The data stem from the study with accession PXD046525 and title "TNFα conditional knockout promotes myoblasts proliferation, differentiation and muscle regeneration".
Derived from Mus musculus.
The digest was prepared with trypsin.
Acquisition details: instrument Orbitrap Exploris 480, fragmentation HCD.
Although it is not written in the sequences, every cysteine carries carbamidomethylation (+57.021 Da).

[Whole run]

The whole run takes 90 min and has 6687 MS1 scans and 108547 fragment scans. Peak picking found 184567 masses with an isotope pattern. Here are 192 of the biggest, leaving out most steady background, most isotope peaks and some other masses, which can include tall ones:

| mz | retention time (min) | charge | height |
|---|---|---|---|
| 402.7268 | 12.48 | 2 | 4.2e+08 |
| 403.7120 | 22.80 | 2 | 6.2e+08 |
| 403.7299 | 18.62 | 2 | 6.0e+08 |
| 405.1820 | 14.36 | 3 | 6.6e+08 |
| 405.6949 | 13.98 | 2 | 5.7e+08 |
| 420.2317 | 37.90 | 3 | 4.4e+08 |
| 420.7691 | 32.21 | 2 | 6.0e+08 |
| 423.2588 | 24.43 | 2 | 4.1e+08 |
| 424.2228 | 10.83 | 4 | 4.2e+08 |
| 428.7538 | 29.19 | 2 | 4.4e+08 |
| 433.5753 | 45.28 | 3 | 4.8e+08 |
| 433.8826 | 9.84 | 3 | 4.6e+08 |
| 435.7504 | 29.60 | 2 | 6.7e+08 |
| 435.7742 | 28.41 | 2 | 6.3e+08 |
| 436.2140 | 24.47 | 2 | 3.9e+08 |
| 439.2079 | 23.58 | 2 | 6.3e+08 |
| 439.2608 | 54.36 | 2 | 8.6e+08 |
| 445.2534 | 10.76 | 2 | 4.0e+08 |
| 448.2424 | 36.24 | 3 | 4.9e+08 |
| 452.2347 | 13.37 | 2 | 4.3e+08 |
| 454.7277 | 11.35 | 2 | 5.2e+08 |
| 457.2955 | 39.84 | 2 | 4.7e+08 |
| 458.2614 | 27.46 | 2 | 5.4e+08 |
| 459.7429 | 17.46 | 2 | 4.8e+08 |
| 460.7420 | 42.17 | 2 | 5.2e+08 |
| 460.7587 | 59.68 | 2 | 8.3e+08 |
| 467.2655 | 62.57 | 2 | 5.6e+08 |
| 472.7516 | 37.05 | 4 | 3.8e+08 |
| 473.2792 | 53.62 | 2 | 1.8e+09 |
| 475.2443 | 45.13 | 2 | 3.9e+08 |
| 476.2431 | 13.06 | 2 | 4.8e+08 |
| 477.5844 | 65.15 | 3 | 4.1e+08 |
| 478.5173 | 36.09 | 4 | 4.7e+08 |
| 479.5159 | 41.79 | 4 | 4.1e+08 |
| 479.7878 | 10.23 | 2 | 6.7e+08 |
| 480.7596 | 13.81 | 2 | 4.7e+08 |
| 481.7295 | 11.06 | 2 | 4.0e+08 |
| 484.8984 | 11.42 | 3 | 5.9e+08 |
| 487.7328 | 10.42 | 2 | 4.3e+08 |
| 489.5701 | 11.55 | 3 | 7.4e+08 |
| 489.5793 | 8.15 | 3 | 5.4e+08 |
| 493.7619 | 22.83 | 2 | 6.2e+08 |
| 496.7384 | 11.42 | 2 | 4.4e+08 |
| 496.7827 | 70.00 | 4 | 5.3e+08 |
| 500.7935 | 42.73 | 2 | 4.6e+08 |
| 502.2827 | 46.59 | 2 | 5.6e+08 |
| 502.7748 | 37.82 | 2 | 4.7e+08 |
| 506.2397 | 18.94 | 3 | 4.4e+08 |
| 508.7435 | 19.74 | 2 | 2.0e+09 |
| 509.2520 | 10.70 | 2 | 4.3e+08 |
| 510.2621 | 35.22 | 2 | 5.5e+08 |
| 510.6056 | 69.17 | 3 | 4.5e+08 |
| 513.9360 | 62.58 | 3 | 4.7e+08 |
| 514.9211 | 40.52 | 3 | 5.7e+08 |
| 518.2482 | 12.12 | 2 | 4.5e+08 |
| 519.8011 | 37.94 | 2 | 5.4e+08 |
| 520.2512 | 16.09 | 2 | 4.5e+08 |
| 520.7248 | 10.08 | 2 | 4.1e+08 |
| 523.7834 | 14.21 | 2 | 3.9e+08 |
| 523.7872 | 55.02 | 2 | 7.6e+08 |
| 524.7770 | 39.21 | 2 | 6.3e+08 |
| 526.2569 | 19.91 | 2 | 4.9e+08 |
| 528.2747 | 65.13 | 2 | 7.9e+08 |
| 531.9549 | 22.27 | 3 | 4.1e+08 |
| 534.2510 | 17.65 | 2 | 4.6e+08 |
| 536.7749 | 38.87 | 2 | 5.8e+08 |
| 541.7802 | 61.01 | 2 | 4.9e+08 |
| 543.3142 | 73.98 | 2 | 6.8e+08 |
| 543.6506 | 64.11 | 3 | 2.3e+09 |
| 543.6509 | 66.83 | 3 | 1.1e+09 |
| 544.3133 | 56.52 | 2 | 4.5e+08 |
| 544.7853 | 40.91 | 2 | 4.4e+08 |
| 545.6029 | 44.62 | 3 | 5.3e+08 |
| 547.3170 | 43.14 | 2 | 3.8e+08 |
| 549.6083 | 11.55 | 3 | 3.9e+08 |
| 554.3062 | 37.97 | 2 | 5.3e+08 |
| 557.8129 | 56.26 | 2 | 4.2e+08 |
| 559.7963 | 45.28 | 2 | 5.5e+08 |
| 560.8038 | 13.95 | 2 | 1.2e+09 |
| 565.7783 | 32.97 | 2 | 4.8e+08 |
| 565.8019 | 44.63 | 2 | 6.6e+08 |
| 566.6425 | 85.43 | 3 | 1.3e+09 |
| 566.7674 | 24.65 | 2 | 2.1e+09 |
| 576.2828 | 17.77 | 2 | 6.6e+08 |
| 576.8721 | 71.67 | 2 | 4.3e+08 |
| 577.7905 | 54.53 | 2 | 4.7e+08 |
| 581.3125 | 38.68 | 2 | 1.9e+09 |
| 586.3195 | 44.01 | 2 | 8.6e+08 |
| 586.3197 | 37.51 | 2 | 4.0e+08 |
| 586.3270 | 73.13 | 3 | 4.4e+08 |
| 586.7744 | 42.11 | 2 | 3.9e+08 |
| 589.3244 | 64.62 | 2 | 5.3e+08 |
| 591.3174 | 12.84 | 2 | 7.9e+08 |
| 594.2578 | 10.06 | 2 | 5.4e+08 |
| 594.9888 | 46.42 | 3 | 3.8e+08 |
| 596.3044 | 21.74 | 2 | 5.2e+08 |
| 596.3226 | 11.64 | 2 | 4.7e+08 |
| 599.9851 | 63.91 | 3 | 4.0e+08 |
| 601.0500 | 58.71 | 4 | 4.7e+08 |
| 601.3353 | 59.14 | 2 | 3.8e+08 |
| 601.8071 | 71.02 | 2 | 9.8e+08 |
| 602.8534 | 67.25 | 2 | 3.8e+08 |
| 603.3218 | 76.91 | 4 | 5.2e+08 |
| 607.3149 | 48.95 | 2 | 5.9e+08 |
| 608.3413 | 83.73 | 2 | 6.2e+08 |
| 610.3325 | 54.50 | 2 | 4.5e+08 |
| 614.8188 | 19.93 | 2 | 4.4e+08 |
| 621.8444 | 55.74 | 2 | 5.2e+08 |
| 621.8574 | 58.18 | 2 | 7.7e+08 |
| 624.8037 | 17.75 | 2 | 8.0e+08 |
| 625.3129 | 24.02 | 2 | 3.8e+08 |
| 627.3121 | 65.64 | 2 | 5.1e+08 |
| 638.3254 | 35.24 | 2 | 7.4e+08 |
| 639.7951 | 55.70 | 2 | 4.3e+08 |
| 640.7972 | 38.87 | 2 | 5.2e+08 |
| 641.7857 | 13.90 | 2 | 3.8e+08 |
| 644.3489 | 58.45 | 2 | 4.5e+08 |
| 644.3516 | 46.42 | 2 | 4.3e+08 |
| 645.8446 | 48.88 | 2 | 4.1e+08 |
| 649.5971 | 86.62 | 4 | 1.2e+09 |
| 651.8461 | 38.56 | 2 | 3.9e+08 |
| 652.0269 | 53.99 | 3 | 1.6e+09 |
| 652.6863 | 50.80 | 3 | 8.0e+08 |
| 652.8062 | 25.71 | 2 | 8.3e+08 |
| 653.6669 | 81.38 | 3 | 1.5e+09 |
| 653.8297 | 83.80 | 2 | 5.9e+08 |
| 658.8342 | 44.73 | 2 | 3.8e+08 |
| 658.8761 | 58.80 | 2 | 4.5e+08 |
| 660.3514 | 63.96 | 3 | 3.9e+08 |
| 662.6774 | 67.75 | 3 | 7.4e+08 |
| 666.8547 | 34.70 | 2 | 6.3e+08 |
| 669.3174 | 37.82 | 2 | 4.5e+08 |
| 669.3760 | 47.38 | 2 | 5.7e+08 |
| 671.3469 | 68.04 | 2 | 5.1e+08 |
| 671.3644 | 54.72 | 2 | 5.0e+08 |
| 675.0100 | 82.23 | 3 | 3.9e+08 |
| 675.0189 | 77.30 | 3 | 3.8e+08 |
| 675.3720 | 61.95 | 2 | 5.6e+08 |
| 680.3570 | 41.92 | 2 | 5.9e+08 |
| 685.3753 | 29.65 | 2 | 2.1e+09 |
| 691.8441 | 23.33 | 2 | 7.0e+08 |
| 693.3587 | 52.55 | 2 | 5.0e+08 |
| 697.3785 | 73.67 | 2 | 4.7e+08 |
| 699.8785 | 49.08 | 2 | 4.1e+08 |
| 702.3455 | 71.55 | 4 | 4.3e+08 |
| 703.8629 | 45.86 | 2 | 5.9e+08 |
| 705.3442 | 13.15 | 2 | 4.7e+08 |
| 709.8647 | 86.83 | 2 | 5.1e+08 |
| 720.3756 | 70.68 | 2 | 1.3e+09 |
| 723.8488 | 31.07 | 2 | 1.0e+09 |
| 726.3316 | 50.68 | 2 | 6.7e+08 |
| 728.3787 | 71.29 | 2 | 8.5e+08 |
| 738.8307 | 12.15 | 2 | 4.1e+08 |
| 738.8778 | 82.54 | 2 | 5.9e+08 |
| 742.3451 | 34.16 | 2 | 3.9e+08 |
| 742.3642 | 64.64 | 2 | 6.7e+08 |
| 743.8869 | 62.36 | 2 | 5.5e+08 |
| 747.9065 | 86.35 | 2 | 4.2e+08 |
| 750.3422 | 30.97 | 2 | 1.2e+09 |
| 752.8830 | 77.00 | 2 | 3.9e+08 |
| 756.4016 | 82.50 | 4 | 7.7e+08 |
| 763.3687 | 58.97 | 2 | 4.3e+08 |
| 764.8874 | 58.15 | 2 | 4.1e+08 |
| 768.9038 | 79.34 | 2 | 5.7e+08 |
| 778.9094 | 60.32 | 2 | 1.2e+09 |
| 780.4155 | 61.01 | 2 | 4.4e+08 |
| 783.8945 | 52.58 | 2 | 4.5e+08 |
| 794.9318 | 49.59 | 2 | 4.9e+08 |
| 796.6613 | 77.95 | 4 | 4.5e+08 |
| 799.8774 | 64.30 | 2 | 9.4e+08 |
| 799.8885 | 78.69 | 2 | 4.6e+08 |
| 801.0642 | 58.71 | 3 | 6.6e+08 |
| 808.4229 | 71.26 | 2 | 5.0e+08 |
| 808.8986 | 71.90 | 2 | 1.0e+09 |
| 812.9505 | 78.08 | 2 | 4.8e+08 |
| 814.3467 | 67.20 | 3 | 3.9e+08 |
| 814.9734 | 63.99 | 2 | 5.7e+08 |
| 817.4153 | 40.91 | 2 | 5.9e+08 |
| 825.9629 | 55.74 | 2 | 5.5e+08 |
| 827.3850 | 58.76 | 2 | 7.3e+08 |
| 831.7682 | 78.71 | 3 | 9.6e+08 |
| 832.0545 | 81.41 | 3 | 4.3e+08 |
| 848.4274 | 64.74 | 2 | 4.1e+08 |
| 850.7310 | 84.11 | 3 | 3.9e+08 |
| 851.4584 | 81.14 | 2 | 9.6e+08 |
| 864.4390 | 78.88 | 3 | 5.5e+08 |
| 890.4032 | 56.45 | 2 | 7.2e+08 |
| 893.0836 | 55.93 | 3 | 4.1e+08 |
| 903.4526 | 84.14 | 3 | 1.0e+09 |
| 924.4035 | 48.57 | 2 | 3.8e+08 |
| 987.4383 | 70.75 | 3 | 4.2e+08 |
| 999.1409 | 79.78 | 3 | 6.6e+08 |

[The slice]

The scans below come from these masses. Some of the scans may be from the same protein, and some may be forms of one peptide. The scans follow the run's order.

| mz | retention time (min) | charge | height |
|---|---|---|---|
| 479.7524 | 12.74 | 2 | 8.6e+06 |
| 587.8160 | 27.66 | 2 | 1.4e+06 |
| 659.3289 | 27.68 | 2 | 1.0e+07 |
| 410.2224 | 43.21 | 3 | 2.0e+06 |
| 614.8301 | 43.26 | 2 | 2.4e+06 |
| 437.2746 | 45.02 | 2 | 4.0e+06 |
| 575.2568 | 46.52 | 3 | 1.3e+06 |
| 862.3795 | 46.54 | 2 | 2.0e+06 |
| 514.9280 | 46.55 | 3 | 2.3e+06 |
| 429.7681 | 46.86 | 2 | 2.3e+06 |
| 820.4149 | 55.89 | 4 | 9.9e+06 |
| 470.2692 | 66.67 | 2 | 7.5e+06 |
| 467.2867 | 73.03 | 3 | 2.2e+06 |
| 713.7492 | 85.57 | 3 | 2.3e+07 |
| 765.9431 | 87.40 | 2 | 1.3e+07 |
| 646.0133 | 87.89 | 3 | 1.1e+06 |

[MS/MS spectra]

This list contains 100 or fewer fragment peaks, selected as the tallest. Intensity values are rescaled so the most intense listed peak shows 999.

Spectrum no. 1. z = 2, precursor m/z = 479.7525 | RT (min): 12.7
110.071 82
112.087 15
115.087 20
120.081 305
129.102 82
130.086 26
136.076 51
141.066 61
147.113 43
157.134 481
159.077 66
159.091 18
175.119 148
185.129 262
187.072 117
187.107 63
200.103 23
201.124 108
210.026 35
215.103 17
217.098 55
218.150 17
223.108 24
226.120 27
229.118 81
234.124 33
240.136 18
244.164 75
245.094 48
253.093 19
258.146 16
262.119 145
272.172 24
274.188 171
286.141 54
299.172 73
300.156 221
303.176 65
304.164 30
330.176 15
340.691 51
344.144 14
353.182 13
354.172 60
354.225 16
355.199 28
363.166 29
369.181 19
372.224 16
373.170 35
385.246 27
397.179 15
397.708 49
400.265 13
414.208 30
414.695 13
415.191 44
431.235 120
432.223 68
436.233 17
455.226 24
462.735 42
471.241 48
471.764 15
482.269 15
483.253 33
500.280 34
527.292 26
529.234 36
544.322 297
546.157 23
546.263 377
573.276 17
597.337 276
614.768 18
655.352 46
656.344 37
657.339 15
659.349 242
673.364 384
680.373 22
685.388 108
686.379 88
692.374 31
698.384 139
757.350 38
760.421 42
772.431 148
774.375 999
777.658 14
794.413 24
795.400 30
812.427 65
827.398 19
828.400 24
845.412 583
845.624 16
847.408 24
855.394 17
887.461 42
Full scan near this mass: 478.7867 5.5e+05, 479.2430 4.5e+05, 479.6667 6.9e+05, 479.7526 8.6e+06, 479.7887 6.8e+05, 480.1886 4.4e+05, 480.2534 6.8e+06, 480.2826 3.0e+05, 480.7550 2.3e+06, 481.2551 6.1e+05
Top candidate: LADINQER (almost certain, 99%)
Protein: Palmitoyl-protein thioesterase 1 (Ppt1, O88531)
Peak identities:
112.09,imm R-NH3
157.13,a2
159.08,internal AD-CO
175.12,y1
185.13,b2
187.07,internal AD
201.12,internal DI-CO
229.12,internal DI
300.16,b3
304.16,y2
330.18,y5(2+)
414.21,y3-H2O
414.70,y7-NH3(2+)
415.19,y3-NH3
432.22,y3
471.24,prec-NH3(2+)
529.23,y4-NH3
546.26,y4
659.35,y5
757.35,y6-NH3
774.38,y6
827.40,y7-H2O
845.41,y7

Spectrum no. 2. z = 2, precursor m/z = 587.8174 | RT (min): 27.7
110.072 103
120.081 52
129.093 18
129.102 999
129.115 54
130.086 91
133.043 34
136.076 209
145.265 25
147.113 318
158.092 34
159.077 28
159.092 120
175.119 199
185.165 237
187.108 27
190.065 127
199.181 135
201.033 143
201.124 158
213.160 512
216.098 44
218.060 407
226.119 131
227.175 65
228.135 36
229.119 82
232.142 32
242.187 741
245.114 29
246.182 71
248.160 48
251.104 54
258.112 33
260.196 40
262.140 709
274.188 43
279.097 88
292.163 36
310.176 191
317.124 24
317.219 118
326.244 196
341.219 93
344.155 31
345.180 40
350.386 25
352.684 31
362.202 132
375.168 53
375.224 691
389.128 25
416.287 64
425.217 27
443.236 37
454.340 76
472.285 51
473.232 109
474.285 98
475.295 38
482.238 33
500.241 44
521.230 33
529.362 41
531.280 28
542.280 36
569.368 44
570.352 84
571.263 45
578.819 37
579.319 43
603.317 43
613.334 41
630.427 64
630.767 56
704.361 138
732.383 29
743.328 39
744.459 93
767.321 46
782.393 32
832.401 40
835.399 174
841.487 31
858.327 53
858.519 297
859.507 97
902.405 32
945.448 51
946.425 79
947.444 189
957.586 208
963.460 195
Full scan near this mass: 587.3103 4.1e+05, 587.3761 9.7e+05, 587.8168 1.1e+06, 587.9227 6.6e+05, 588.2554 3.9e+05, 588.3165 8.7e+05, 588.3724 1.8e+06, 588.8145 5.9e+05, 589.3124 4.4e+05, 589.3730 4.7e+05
Top candidate: GCVNNTIVAVK (almost certain, 99%)
Protein: Interleukin-1 receptor-associated kinase 4 (Irak4, Q8R4K2)
Peak identities:
129.10,y1-H2O
130.09,y1-NH3
133.04,imm C(cam)
147.11,y1
190.07,a2
218.06,b2
246.18,y2
317.12,b3
317.22,y3
416.29,y4
529.36,y5
578.82,prec-H2O(2+)
579.32,prec-H2O(2+) M+1
630.43,y6
744.46,y7
841.49,y8-NH3
858.52,y8
957.59,y9
Probable second peptide in the scan: IVQMTEAEVR (2+, m/z 588.31): y1 175.12, b2 213.16, y2 274.19, b3 341.22, y6 704.36, y7 835.40, y8 963.46

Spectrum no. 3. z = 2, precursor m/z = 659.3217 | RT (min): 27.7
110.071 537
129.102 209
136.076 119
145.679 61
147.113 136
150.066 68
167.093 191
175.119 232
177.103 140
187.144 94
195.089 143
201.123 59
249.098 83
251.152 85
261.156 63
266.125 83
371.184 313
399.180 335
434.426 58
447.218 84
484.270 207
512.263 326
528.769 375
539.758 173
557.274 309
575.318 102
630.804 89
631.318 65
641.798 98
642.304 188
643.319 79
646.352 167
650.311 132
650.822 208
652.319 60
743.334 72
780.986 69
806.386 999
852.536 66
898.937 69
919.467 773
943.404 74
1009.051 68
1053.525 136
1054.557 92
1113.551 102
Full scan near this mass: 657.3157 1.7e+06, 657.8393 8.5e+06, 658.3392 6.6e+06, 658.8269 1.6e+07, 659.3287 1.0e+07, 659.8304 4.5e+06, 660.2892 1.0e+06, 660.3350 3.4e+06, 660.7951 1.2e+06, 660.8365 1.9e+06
Top candidate: GFGHLCAAEVTR (almost certain, 99%)
Protein: StAR-related lipid transfer protein 13 (Stard13, Q923Q2)
Peak identities:
110.07,imm H
167.09,internal GH-CO
175.12,y1
177.10,a2
195.09,internal GH
201.12,internal VT
251.15,internal HL
371.18,a4
399.18,b4
484.27,a5
512.26,b5
528.77,y9(2+)
557.27,y10(2+)
575.32,y5
630.80,y11(2+)
646.35,y6
650.31,prec-H2O(2+)
743.33,b7
806.39,y7
919.47,y8
943.40,b9
1113.55,y10

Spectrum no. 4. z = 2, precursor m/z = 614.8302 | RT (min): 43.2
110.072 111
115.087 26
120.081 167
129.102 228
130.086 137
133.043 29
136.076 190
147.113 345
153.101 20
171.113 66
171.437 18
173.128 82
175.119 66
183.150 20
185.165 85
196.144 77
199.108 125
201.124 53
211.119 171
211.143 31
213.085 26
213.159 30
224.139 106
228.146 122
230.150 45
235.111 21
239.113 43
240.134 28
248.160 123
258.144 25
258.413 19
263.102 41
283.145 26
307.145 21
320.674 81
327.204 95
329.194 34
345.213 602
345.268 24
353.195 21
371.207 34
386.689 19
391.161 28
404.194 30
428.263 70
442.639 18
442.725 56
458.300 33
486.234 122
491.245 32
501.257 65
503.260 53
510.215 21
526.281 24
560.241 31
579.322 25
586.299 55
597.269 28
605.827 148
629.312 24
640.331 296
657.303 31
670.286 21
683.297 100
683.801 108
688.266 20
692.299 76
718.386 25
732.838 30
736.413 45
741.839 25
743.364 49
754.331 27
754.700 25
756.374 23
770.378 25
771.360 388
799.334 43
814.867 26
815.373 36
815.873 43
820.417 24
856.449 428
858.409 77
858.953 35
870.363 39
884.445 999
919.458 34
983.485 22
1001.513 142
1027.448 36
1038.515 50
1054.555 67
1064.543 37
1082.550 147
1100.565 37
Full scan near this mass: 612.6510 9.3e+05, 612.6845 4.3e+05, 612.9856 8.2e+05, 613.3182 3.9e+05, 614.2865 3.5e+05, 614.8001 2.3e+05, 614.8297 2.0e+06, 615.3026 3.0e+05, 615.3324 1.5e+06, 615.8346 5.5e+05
Top candidate: ARPWEMLPTK (almost certain, 99%)
Protein: Filamin-binding LIM protein 1 (Fblim1, Q71FD7)
Peak identities:
129.10,y1-H2O
130.09,y1-NH3
147.11,y1
171.11,internal PT-CO
183.15,internal LP-CO
199.11,internal PT
211.12,b2-NH3
211.14,internal LP
228.15,b2
230.15,y2-H2O
248.16,y2
327.20,y3-H2O
345.21,y3
442.73,b7(2+)
458.30,y4
491.25,b8(2+)
501.26,y8(2+)
579.32,y9(2+)
605.83,prec-H2O(2+)
640.33,b5
657.30,internal PWEML
718.39,y6
743.36,a6
754.33,b6-NH3
771.36,b6
856.45,a7
884.45,b7
983.49,y8-H2O
1001.51,y8
1054.56,a9
1064.54,b9-H2O
1082.55,b9

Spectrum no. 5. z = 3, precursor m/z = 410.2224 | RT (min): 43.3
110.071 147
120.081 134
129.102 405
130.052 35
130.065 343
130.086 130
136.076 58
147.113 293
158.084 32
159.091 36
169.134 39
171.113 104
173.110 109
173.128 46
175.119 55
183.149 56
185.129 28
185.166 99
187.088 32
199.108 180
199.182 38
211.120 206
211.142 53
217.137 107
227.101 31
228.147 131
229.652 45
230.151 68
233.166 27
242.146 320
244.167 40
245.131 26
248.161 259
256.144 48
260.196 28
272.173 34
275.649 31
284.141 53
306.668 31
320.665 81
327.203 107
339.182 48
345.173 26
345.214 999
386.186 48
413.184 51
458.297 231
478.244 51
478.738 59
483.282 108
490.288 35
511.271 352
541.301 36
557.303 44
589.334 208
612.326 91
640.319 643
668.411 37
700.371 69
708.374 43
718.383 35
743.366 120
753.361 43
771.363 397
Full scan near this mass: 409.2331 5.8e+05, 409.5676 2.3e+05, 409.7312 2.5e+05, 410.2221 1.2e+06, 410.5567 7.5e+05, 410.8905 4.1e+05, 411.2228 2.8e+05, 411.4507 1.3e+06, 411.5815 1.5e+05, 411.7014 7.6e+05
The same neutral mass as scan 4, at another charge and at about the same time. Recurring here: scan 4's b2, b5, b6, y1, y2, y3, y4 and y6.
Top candidate: ARPWEMLPTK (almost certain, 99%)
Protein: Filamin-binding LIM protein 1 (Fblim1, Q71FD7)
Peak identities:
129.10,y1-H2O
130.09,y1-NH3
147.11,y1
159.09,imm W
171.11,internal PT-CO
173.11,y3(2+)
183.15,internal LP-CO
199.11,internal PT
211.12,b2-NH3
211.14,internal LP
217.14,internal ML-CO
228.15,b2
229.65,y4(2+)
230.15,y2-H2O
245.13,internal ML
248.16,y2
256.14,b4(2+)
284.14,internal PW
320.67,b5(2+)
327.20,y3-H2O
345.21,y3
386.19,b6(2+)
413.18,internal PWE
458.30,y4
483.28,a4
511.27,b4
589.33,y5
612.33,a5
640.32,b5
700.37,y6-H2O
718.38,y6
743.37,a6
753.36,b6-H2O
771.36,b6

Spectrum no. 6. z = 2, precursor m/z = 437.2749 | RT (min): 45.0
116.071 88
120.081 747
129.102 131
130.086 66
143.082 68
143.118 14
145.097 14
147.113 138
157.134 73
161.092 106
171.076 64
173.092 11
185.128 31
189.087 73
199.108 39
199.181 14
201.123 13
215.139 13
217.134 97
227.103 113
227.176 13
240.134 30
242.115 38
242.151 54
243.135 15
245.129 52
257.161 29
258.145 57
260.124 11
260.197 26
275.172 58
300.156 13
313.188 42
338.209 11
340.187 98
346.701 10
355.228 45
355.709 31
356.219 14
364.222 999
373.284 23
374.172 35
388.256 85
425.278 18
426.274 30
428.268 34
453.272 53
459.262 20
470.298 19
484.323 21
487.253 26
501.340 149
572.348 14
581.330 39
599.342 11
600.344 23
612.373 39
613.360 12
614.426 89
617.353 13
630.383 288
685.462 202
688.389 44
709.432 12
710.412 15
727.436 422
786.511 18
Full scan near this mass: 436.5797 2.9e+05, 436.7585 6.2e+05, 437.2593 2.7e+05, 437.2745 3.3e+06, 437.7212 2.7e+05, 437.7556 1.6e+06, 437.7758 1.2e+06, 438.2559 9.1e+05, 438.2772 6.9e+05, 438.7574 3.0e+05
Top candidate: STALQLLK (almost certain, 99%)
Protein: Aminoacyl tRNA synthase complex-interacting multifunctional protein 2 (Aimp2, Q8R010)
Peak identities:
129.10,y1-H2O
130.09,y1-NH3
147.11,y1
161.09,a2
171.08,b2-H2O
189.09,b2
242.12,b3-H2O
260.12,b3
260.20,y2
313.19,internal ALQ
373.28,y3
426.27,internal ALQL
428.27,prec-H2O(2+)
501.34,y4
614.43,y5
685.46,y6
709.43,b7-H2O
710.41,b7-NH3
727.44,b7
786.51,y7

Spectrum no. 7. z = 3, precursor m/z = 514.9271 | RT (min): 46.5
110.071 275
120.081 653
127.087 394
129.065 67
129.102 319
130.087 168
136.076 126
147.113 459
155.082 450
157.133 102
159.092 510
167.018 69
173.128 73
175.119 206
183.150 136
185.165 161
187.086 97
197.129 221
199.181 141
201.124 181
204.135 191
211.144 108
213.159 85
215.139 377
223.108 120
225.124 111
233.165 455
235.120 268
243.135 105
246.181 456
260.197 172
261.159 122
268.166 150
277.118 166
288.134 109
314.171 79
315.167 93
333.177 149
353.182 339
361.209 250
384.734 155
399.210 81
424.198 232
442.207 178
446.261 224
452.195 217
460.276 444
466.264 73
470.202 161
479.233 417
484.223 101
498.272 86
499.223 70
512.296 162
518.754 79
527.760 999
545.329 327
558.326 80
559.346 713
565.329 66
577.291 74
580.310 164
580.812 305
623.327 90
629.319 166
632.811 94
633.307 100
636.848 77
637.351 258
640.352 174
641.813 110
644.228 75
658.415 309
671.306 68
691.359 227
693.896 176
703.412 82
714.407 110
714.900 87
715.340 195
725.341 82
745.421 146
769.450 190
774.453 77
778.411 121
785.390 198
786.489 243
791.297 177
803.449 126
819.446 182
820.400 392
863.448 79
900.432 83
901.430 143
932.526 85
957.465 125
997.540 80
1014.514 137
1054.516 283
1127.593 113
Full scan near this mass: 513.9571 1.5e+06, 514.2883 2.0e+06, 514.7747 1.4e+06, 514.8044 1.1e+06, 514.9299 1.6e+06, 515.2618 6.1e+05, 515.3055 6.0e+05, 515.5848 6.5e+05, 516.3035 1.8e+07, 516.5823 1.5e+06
Top candidate: LFEVPHEMVAQSR (highly likely, 90%)
Protein: StAR-related lipid transfer protein 13 (Stard13, Q923Q2)
Peak identities:
110.07,imm H
120.08,imm F
175.12,y1
233.17,a2
261.16,b2
479.23,y8(2+)
518.75,y9-H2O(2+)
527.76,y9(2+)
577.29,b10(2+)
632.81,b11-NH3(2+)
633.31,y11-NH3(2+)
641.81,y11(2+)
691.36,y6
715.34,y12(2+)
820.40,y7
957.47,y8
1054.52,y9

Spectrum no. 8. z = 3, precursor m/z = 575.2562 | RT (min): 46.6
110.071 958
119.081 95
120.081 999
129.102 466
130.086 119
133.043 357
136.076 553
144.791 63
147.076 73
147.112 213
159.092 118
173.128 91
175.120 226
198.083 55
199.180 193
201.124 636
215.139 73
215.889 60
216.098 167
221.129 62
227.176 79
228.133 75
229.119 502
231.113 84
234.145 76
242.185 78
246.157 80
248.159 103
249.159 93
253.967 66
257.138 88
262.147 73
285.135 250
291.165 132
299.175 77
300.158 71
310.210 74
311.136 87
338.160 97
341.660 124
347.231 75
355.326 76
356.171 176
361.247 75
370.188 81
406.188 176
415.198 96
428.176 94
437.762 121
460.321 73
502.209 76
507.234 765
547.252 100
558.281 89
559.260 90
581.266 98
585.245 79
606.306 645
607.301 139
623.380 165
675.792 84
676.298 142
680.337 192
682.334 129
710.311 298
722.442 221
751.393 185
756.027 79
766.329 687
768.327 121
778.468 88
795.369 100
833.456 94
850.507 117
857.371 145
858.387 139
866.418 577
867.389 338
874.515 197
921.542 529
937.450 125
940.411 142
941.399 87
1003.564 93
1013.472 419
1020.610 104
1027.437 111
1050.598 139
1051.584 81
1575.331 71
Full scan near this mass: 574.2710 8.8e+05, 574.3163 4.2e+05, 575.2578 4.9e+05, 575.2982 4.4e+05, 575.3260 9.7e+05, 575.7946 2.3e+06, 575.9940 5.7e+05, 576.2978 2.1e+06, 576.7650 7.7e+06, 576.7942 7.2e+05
Top candidate: AFHPPCFTCVTCAR (almost certain, 99%)
Protein: Filamin-binding LIM protein 1 (Fblim1, Q71FD7)
Peak identities:
110.07,imm H
120.08,imm F
133.04,imm C(cam)
175.12,y1
246.16,y2
338.16,b3-H2O
356.17,b3
406.19,y3
507.23,y4
606.31,y5
675.79,y11-H2O(2+)
710.31,b6
766.33,y6
857.37,b7
867.39,y7
940.41,b8-H2O

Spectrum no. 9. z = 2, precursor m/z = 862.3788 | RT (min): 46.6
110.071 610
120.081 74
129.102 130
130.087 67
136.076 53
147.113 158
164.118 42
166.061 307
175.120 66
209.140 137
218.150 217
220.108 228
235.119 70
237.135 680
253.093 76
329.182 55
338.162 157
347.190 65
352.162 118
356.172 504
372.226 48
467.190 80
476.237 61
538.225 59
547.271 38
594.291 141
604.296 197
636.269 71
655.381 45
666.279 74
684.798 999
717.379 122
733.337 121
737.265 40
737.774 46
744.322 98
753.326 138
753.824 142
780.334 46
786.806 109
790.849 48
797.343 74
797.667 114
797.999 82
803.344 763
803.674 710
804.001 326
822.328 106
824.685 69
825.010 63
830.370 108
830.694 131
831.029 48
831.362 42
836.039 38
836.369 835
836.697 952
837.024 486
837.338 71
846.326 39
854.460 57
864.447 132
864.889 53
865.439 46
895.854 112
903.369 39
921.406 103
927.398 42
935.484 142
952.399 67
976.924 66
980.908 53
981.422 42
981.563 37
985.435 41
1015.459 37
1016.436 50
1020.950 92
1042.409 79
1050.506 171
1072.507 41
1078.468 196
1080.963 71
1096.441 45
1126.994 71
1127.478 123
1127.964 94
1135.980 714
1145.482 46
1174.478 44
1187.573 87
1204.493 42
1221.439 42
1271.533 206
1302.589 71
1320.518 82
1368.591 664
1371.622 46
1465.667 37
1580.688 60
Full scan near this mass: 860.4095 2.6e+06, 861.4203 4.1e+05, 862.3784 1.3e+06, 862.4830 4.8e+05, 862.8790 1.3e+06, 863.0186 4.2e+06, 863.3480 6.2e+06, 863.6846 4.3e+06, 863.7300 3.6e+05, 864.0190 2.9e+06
Top candidate: AFHPPCFTCVTCAR (highly likely, 90%)
Protein: Filamin-binding LIM protein 1 (Fblim1, Q71FD7)
Peak identities:
110.07,imm H
120.08,imm F
175.12,y1
338.16,b3-H2O
356.17,b3
636.27,y10(2+)
684.80,y11(2+)
744.32,y12-H2O(2+)
753.33,y12(2+)
753.82,y12(2+) M+1
1174.48,y9
1271.53,y10
1368.59,y11

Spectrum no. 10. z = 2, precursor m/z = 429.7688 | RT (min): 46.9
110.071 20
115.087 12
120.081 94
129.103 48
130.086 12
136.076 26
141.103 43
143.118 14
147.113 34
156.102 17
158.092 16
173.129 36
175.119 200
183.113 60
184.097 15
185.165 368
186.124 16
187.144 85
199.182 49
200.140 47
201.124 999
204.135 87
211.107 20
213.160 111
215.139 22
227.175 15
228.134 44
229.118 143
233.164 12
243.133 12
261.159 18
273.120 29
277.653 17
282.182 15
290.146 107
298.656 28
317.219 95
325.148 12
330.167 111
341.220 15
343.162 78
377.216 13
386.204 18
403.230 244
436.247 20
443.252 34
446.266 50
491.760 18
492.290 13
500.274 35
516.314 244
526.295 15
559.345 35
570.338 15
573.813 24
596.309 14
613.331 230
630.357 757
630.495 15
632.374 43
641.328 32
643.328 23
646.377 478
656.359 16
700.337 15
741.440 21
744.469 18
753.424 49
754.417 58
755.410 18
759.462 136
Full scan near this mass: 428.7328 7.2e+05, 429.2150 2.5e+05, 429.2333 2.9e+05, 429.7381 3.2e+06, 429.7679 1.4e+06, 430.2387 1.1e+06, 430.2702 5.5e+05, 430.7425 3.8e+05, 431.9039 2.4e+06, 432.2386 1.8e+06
Top candidate: VLSLEIGK (almost certain, 99%)
Protein: Palmitoyl-protein thioesterase 1 (Ppt1, O88531)
Peak identities:
129.10,y1-H2O
130.09,y1-NH3
147.11,y1
185.17,a2
186.12,y2-H2O
204.14,y2
213.16,b2
282.18,b3-H2O
317.22,y3
330.17,internal SLE
443.25,internal LSLE
446.27,y4
559.35,y5
646.38,y6
759.46,y7

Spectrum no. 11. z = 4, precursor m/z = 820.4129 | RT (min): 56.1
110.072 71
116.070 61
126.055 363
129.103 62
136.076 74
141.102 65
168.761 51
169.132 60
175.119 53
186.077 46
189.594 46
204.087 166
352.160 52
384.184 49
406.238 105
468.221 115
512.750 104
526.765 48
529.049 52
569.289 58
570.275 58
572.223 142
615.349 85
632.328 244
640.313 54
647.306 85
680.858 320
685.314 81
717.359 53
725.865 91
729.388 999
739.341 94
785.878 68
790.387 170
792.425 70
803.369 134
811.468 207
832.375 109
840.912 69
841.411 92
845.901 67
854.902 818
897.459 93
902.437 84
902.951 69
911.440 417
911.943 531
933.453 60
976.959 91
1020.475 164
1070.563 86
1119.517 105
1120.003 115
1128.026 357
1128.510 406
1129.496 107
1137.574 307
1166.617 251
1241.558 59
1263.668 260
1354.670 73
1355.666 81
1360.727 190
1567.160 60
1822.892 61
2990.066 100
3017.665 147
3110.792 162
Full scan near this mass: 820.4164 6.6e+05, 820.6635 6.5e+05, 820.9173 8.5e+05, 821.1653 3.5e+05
Top candidate: GSSVHPPPGHAIPSEEELPPPPEEPVTLPER (highly likely, 90%)
Protein: Filamin-binding LIM protein 1 (Fblim1, Q71FD7)
Peak identities:
110.07,imm H
175.12,y1
384.18,y3-NH3
406.24,y7(2+)
468.22,b5
512.75,b11(2+)
526.77,y9-NH3(2+)
569.29,b12(2+)
570.28,b17(3+)
572.22,internal PSEEE
615.35,y5
632.33,y11(2+)
640.31,b19(3+)
647.31,internal PPPPEE
680.86,y12(2+)
725.87,b15(2+)
729.39,y13(2+)
790.39,b16(2+)
811.47,y7
845.90,b17-H2O(2+)
854.90,b17(2+)
902.44,b18-H2O(2+)
911.44,b18(2+)
911.94,b18(2+) M+1
1137.57,b12
1166.62,y10
1263.67,y11
1360.73,y12

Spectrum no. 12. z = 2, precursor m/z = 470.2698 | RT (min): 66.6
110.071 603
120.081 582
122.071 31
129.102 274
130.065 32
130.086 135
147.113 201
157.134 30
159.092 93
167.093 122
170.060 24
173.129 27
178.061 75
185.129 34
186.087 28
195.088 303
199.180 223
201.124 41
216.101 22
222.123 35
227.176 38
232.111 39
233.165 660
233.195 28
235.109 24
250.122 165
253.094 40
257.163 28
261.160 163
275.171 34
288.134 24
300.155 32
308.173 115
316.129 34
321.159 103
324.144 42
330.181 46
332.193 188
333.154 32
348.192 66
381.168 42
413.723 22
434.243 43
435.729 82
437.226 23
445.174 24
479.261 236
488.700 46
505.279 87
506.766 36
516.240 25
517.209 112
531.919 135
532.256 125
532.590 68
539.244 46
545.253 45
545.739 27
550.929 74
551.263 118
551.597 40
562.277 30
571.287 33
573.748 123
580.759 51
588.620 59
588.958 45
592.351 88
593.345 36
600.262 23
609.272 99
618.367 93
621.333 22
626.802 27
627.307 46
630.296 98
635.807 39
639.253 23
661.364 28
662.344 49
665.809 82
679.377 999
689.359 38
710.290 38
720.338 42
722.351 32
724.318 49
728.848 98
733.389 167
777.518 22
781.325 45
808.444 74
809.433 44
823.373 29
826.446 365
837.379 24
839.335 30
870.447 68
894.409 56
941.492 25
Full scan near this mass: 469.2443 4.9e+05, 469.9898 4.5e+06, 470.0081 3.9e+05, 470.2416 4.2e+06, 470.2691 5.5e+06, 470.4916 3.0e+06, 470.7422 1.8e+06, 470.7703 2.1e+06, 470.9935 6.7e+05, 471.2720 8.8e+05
Top candidate: LFSLFGQK (almost certain, 99%)
Protein: Aminoacyl tRNA synthase complex-interacting multifunctional protein 2 (Aimp2, Q8R010)
Peak identities:
120.08,imm F
129.10,y1-H2O
130.09,y1-NH3
147.11,y1
173.13,internal SL-CO
186.09,internal GQ
201.12,internal SL
233.17,a2
235.11,internal FS
261.16,b2
275.17,y2
330.18,b3-H2O
332.19,y3
333.15,internal FGQ
348.19,b3
413.72,y7(2+)
479.26,y4
592.35,y5
661.36,y6-H2O
662.34,y6-NH3
679.38,y6
826.45,y7

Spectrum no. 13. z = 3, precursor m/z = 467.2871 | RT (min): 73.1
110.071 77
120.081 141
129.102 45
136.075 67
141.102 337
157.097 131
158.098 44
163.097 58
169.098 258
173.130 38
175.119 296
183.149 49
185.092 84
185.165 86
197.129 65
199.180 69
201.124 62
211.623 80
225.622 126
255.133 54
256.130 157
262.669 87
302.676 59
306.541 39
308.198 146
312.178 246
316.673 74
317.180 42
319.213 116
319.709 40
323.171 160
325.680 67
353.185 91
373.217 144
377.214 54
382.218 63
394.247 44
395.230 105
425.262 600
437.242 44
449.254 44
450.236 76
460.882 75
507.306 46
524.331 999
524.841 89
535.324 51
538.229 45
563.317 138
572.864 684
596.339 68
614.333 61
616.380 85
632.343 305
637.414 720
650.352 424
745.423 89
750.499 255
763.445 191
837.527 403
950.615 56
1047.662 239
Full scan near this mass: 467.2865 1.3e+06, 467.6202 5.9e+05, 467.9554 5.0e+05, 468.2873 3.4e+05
Top candidate: PASPPLSLLVLHR (almost certain, 99%)
Protein: Aminoacyl tRNA synthase complex-interacting multifunctional protein 2 (Aimp2, Q8R010)
Peak identities:
110.07,imm H
141.10,a2
157.10,internal SP-CO
169.10,b2
173.13,internal LS-CO
175.12,y1
185.09,internal SP
201.12,internal LS
256.13,b3
262.67,y4(2+)
308.20,internal PPL
312.18,y2
319.21,y5(2+)
353.19,b4
395.23,internal SPPL
425.26,y3
450.24,b5
507.31,y4-NH3
524.33,y4
535.32,a6
563.32,b6
572.86,y10(2+)
616.38,y11(2+)
632.34,b7-H2O
637.41,y5
650.35,b7
745.42,b8-H2O
750.50,y6
837.53,y7
950.62,y8
1047.66,y9

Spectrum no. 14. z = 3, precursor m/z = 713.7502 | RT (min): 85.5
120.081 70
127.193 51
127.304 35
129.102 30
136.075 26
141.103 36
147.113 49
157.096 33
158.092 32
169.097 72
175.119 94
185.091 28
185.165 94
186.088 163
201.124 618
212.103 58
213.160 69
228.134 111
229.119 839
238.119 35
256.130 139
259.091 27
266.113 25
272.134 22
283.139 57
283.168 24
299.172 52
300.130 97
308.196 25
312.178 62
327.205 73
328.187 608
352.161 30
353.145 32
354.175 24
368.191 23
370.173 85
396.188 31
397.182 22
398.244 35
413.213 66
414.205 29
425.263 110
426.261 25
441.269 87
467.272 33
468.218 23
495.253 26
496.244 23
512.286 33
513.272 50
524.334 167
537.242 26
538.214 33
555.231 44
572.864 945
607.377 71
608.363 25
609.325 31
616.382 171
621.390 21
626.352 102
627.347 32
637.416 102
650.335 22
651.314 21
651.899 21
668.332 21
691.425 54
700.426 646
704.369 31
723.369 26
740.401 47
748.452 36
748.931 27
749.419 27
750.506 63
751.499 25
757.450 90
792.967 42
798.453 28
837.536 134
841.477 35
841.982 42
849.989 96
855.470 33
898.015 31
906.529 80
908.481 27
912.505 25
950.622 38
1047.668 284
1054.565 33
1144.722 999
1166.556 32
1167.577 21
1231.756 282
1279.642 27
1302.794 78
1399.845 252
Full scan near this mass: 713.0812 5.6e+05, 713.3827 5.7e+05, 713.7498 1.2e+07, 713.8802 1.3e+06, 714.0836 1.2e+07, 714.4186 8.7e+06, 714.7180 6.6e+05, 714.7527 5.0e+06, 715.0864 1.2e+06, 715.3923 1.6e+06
Against scan 13, this peptide measures about 739.39 Da heavier. Shared peaks include scan 13's y4, y5, y6, y7, y8, y9, y10(2+) and y11(2+). Shifted by that mass: scan 13's b2 to 908.48 (b9 here).
Top candidate: DIVINANPASPPLSLLVLHR (almost certain, 99%)
Protein: Aminoacyl tRNA synthase complex-interacting multifunctional protein 2 (Aimp2, Q8R010)
Peak identities:
141.10,internal PA-CO
157.10,internal SP-CO
158.09,y1-NH3
169.10,internal PA
175.12,y1
185.09,internal SP
185.17,internal IV-CO
186.09,internal NA
201.12,a2
212.10,internal NP
213.16,internal IV
228.13,internal IN
229.12,b2
238.12,internal PAS-H2O
256.13,internal PAS
283.14,internal ANP
299.17,internal INA
300.13,internal NAN
308.20,internal PPL
312.18,y2
327.21,internal VIN
328.19,b3
354.18,internal ANPA
370.17,internal NPAS
397.18,internal NANP
398.24,internal VINA
413.21,internal INAN
425.26,y3
441.27,b4
524.33,y4
572.86,y10(2+)
607.38,y11-H2O(2+)
609.33,b6-NH3
616.38,y11(2+)
626.35,b6
637.42,y5
651.90,y12(2+)
691.43,y13-H2O(2+)
700.43,y13(2+)
723.37,b7-NH3
740.40,b7
748.93,y14-NH3(2+)
750.51,y6
757.45,y14(2+)
792.97,y15(2+)
837.54,y7
841.48,y16-NH3(2+)
841.98,y16-NH3(2+) M+1
849.99,y16(2+)
898.02,y17-NH3(2+)
906.53,y17(2+)
908.48,b9
950.62,y8
1047.67,y9
1144.72,y10
1231.76,y11
1302.79,y12
1399.85,y13

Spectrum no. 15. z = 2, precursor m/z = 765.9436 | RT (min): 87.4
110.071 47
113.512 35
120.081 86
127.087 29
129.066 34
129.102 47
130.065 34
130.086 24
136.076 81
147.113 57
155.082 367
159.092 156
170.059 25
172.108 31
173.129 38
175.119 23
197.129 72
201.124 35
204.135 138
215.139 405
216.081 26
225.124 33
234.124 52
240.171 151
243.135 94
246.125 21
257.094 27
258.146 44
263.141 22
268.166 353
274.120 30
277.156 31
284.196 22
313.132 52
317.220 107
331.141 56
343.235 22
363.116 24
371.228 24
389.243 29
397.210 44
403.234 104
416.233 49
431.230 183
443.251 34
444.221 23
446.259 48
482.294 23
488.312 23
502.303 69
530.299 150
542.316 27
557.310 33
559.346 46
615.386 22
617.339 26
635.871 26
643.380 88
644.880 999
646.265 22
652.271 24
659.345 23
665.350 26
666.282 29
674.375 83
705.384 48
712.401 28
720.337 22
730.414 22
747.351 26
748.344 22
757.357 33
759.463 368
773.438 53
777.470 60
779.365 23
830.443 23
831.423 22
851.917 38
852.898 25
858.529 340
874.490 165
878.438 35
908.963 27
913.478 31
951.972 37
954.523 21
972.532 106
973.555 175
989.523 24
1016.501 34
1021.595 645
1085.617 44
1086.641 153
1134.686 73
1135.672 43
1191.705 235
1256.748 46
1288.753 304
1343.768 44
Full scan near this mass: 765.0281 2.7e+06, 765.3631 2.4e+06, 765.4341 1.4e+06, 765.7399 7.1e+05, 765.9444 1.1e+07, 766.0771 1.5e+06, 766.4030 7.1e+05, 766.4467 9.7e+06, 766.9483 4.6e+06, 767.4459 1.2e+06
Against scan 10, this peptide measures about 672.35 Da heavier. Recurring here: scan 10's y1, y2, y3, y4, y5 and y7.
Top candidate: EIPGIYVLSLEIGK (almost certain, 98%)
Protein: Palmitoyl-protein thioesterase 1 (Ppt1, O88531)
Peak identities:
127.09,internal PG-CO
129.10,y1-H2O
130.09,y1-NH3
136.08,imm Y
147.11,y1
155.08,internal PG
173.13,internal LS-CO
201.12,internal LS
204.14,y2
215.14,a2
225.12,b2-H2O
243.14,b2
263.14,internal YV
268.17,internal IPG
277.16,internal IY
317.22,y3
371.23,y7-H2O(2+)
397.21,b4
431.23,internal PGIY
443.25,internal LSLE
446.26,y4
530.30,internal PGIYV
542.32,y5-NH3
559.35,y5
635.87,y12-H2O(2+)
643.38,internal PGIYVL
644.88,y12(2+)
759.46,y7
858.53,y8
954.52,b9-H2O
1021.60,y9
1085.62,b10
1134.69,y10
1191.71,y11
1288.75,y12

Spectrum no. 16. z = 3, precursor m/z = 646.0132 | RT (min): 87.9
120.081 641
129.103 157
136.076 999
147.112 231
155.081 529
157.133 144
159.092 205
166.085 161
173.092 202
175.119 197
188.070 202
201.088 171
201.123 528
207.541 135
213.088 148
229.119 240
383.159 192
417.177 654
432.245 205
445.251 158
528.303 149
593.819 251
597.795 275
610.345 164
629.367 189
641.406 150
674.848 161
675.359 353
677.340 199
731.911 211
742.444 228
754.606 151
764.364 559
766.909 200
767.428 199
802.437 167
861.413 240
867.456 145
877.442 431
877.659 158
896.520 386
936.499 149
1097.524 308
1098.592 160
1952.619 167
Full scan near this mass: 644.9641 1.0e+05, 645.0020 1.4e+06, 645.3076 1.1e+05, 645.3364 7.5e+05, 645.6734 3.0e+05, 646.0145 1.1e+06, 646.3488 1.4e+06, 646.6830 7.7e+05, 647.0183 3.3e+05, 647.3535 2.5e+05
Top candidate: TPGIIFIPGYLSNMN(+0.98)GIK (highly likely, 95%)
Protein: Palmitoyl-protein thioesterase ABHD10, mitochondrial (Abhd10, Q6PE15)
Peak identities:
120.08,imm F
129.10,y1-H2O
136.08,imm Y
147.11,y1
417.18,internal MN(+0.98)GI
432.25,y4
597.80,y11(2+)
629.37,b6
677.34,y6
742.44,b7
764.36,y7
877.44,y8
896.52,b9
1097.52,y10

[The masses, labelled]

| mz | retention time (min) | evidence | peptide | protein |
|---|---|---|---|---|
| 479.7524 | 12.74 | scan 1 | LADINQER | Ppt1 |
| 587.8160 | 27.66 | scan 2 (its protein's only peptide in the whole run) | GCVNNTIVAVK | Irak4 (rests on one peptide) |
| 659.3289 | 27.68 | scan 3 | GFGHLCAAEVTR | Stard13 |
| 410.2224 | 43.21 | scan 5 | ARPWEMLPTK | Fblim1 |
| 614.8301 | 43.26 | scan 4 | ARPWEMLPTK | Fblim1 |
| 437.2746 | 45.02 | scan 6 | STALQLLK | Aimp2 |
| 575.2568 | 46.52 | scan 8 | AFHPPCFTCVTCAR | Fblim1 |
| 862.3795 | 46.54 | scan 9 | AFHPPCFTCVTCAR | Fblim1 |
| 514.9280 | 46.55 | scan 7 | LFEVPHEMVAQSR | Stard13 |
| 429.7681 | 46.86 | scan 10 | VLSLEIGK | Ppt1 |
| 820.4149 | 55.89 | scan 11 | GSSVHPPPGHAIPSEEELPPPPEEPVTLPER | Fblim1 |
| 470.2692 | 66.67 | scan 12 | LFSLFGQK | Aimp2 |
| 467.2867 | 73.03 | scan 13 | PASPPLSLLVLHR | Aimp2 |
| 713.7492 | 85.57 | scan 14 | DIVINANPASPPLSLLVLHR | Aimp2 |
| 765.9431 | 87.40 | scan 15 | EIPGIYVLSLEIGK | Ppt1 |
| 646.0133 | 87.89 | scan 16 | TPGIIFIPGYLSNMN(+0.98)GIK | Abhd10 |

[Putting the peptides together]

- Scans 1, 10 and 15: 3 peptides of Palmitoyl-protein thioesterase 1 (Ppt1, O88531). These scans cover residues 61-74 and 202-209 of its 306 residues.
- Scans 3 and 7: 2 peptides of StAR-related lipid transfer protein 13 (Stard13, Q923Q2). These scans cover residues 867-879 and 1085-1096 of its 1113 residues.
- Scans 4, 5, 8, 9 and 11: 3 peptides of Filamin-binding LIM protein 1 (Fblim1, Q71FD7). These scans cover residues 40-49, 148-178 and 263-276 of its 375 residues.
- Scans 6, 12, 13 and 14: 4 peptides of Aminoacyl tRNA synthase complex-interacting multifunctional protein 2 (Aimp2, Q8R010). These scans cover residues 121-140, 217-224 and 313-320 of its 320 residues.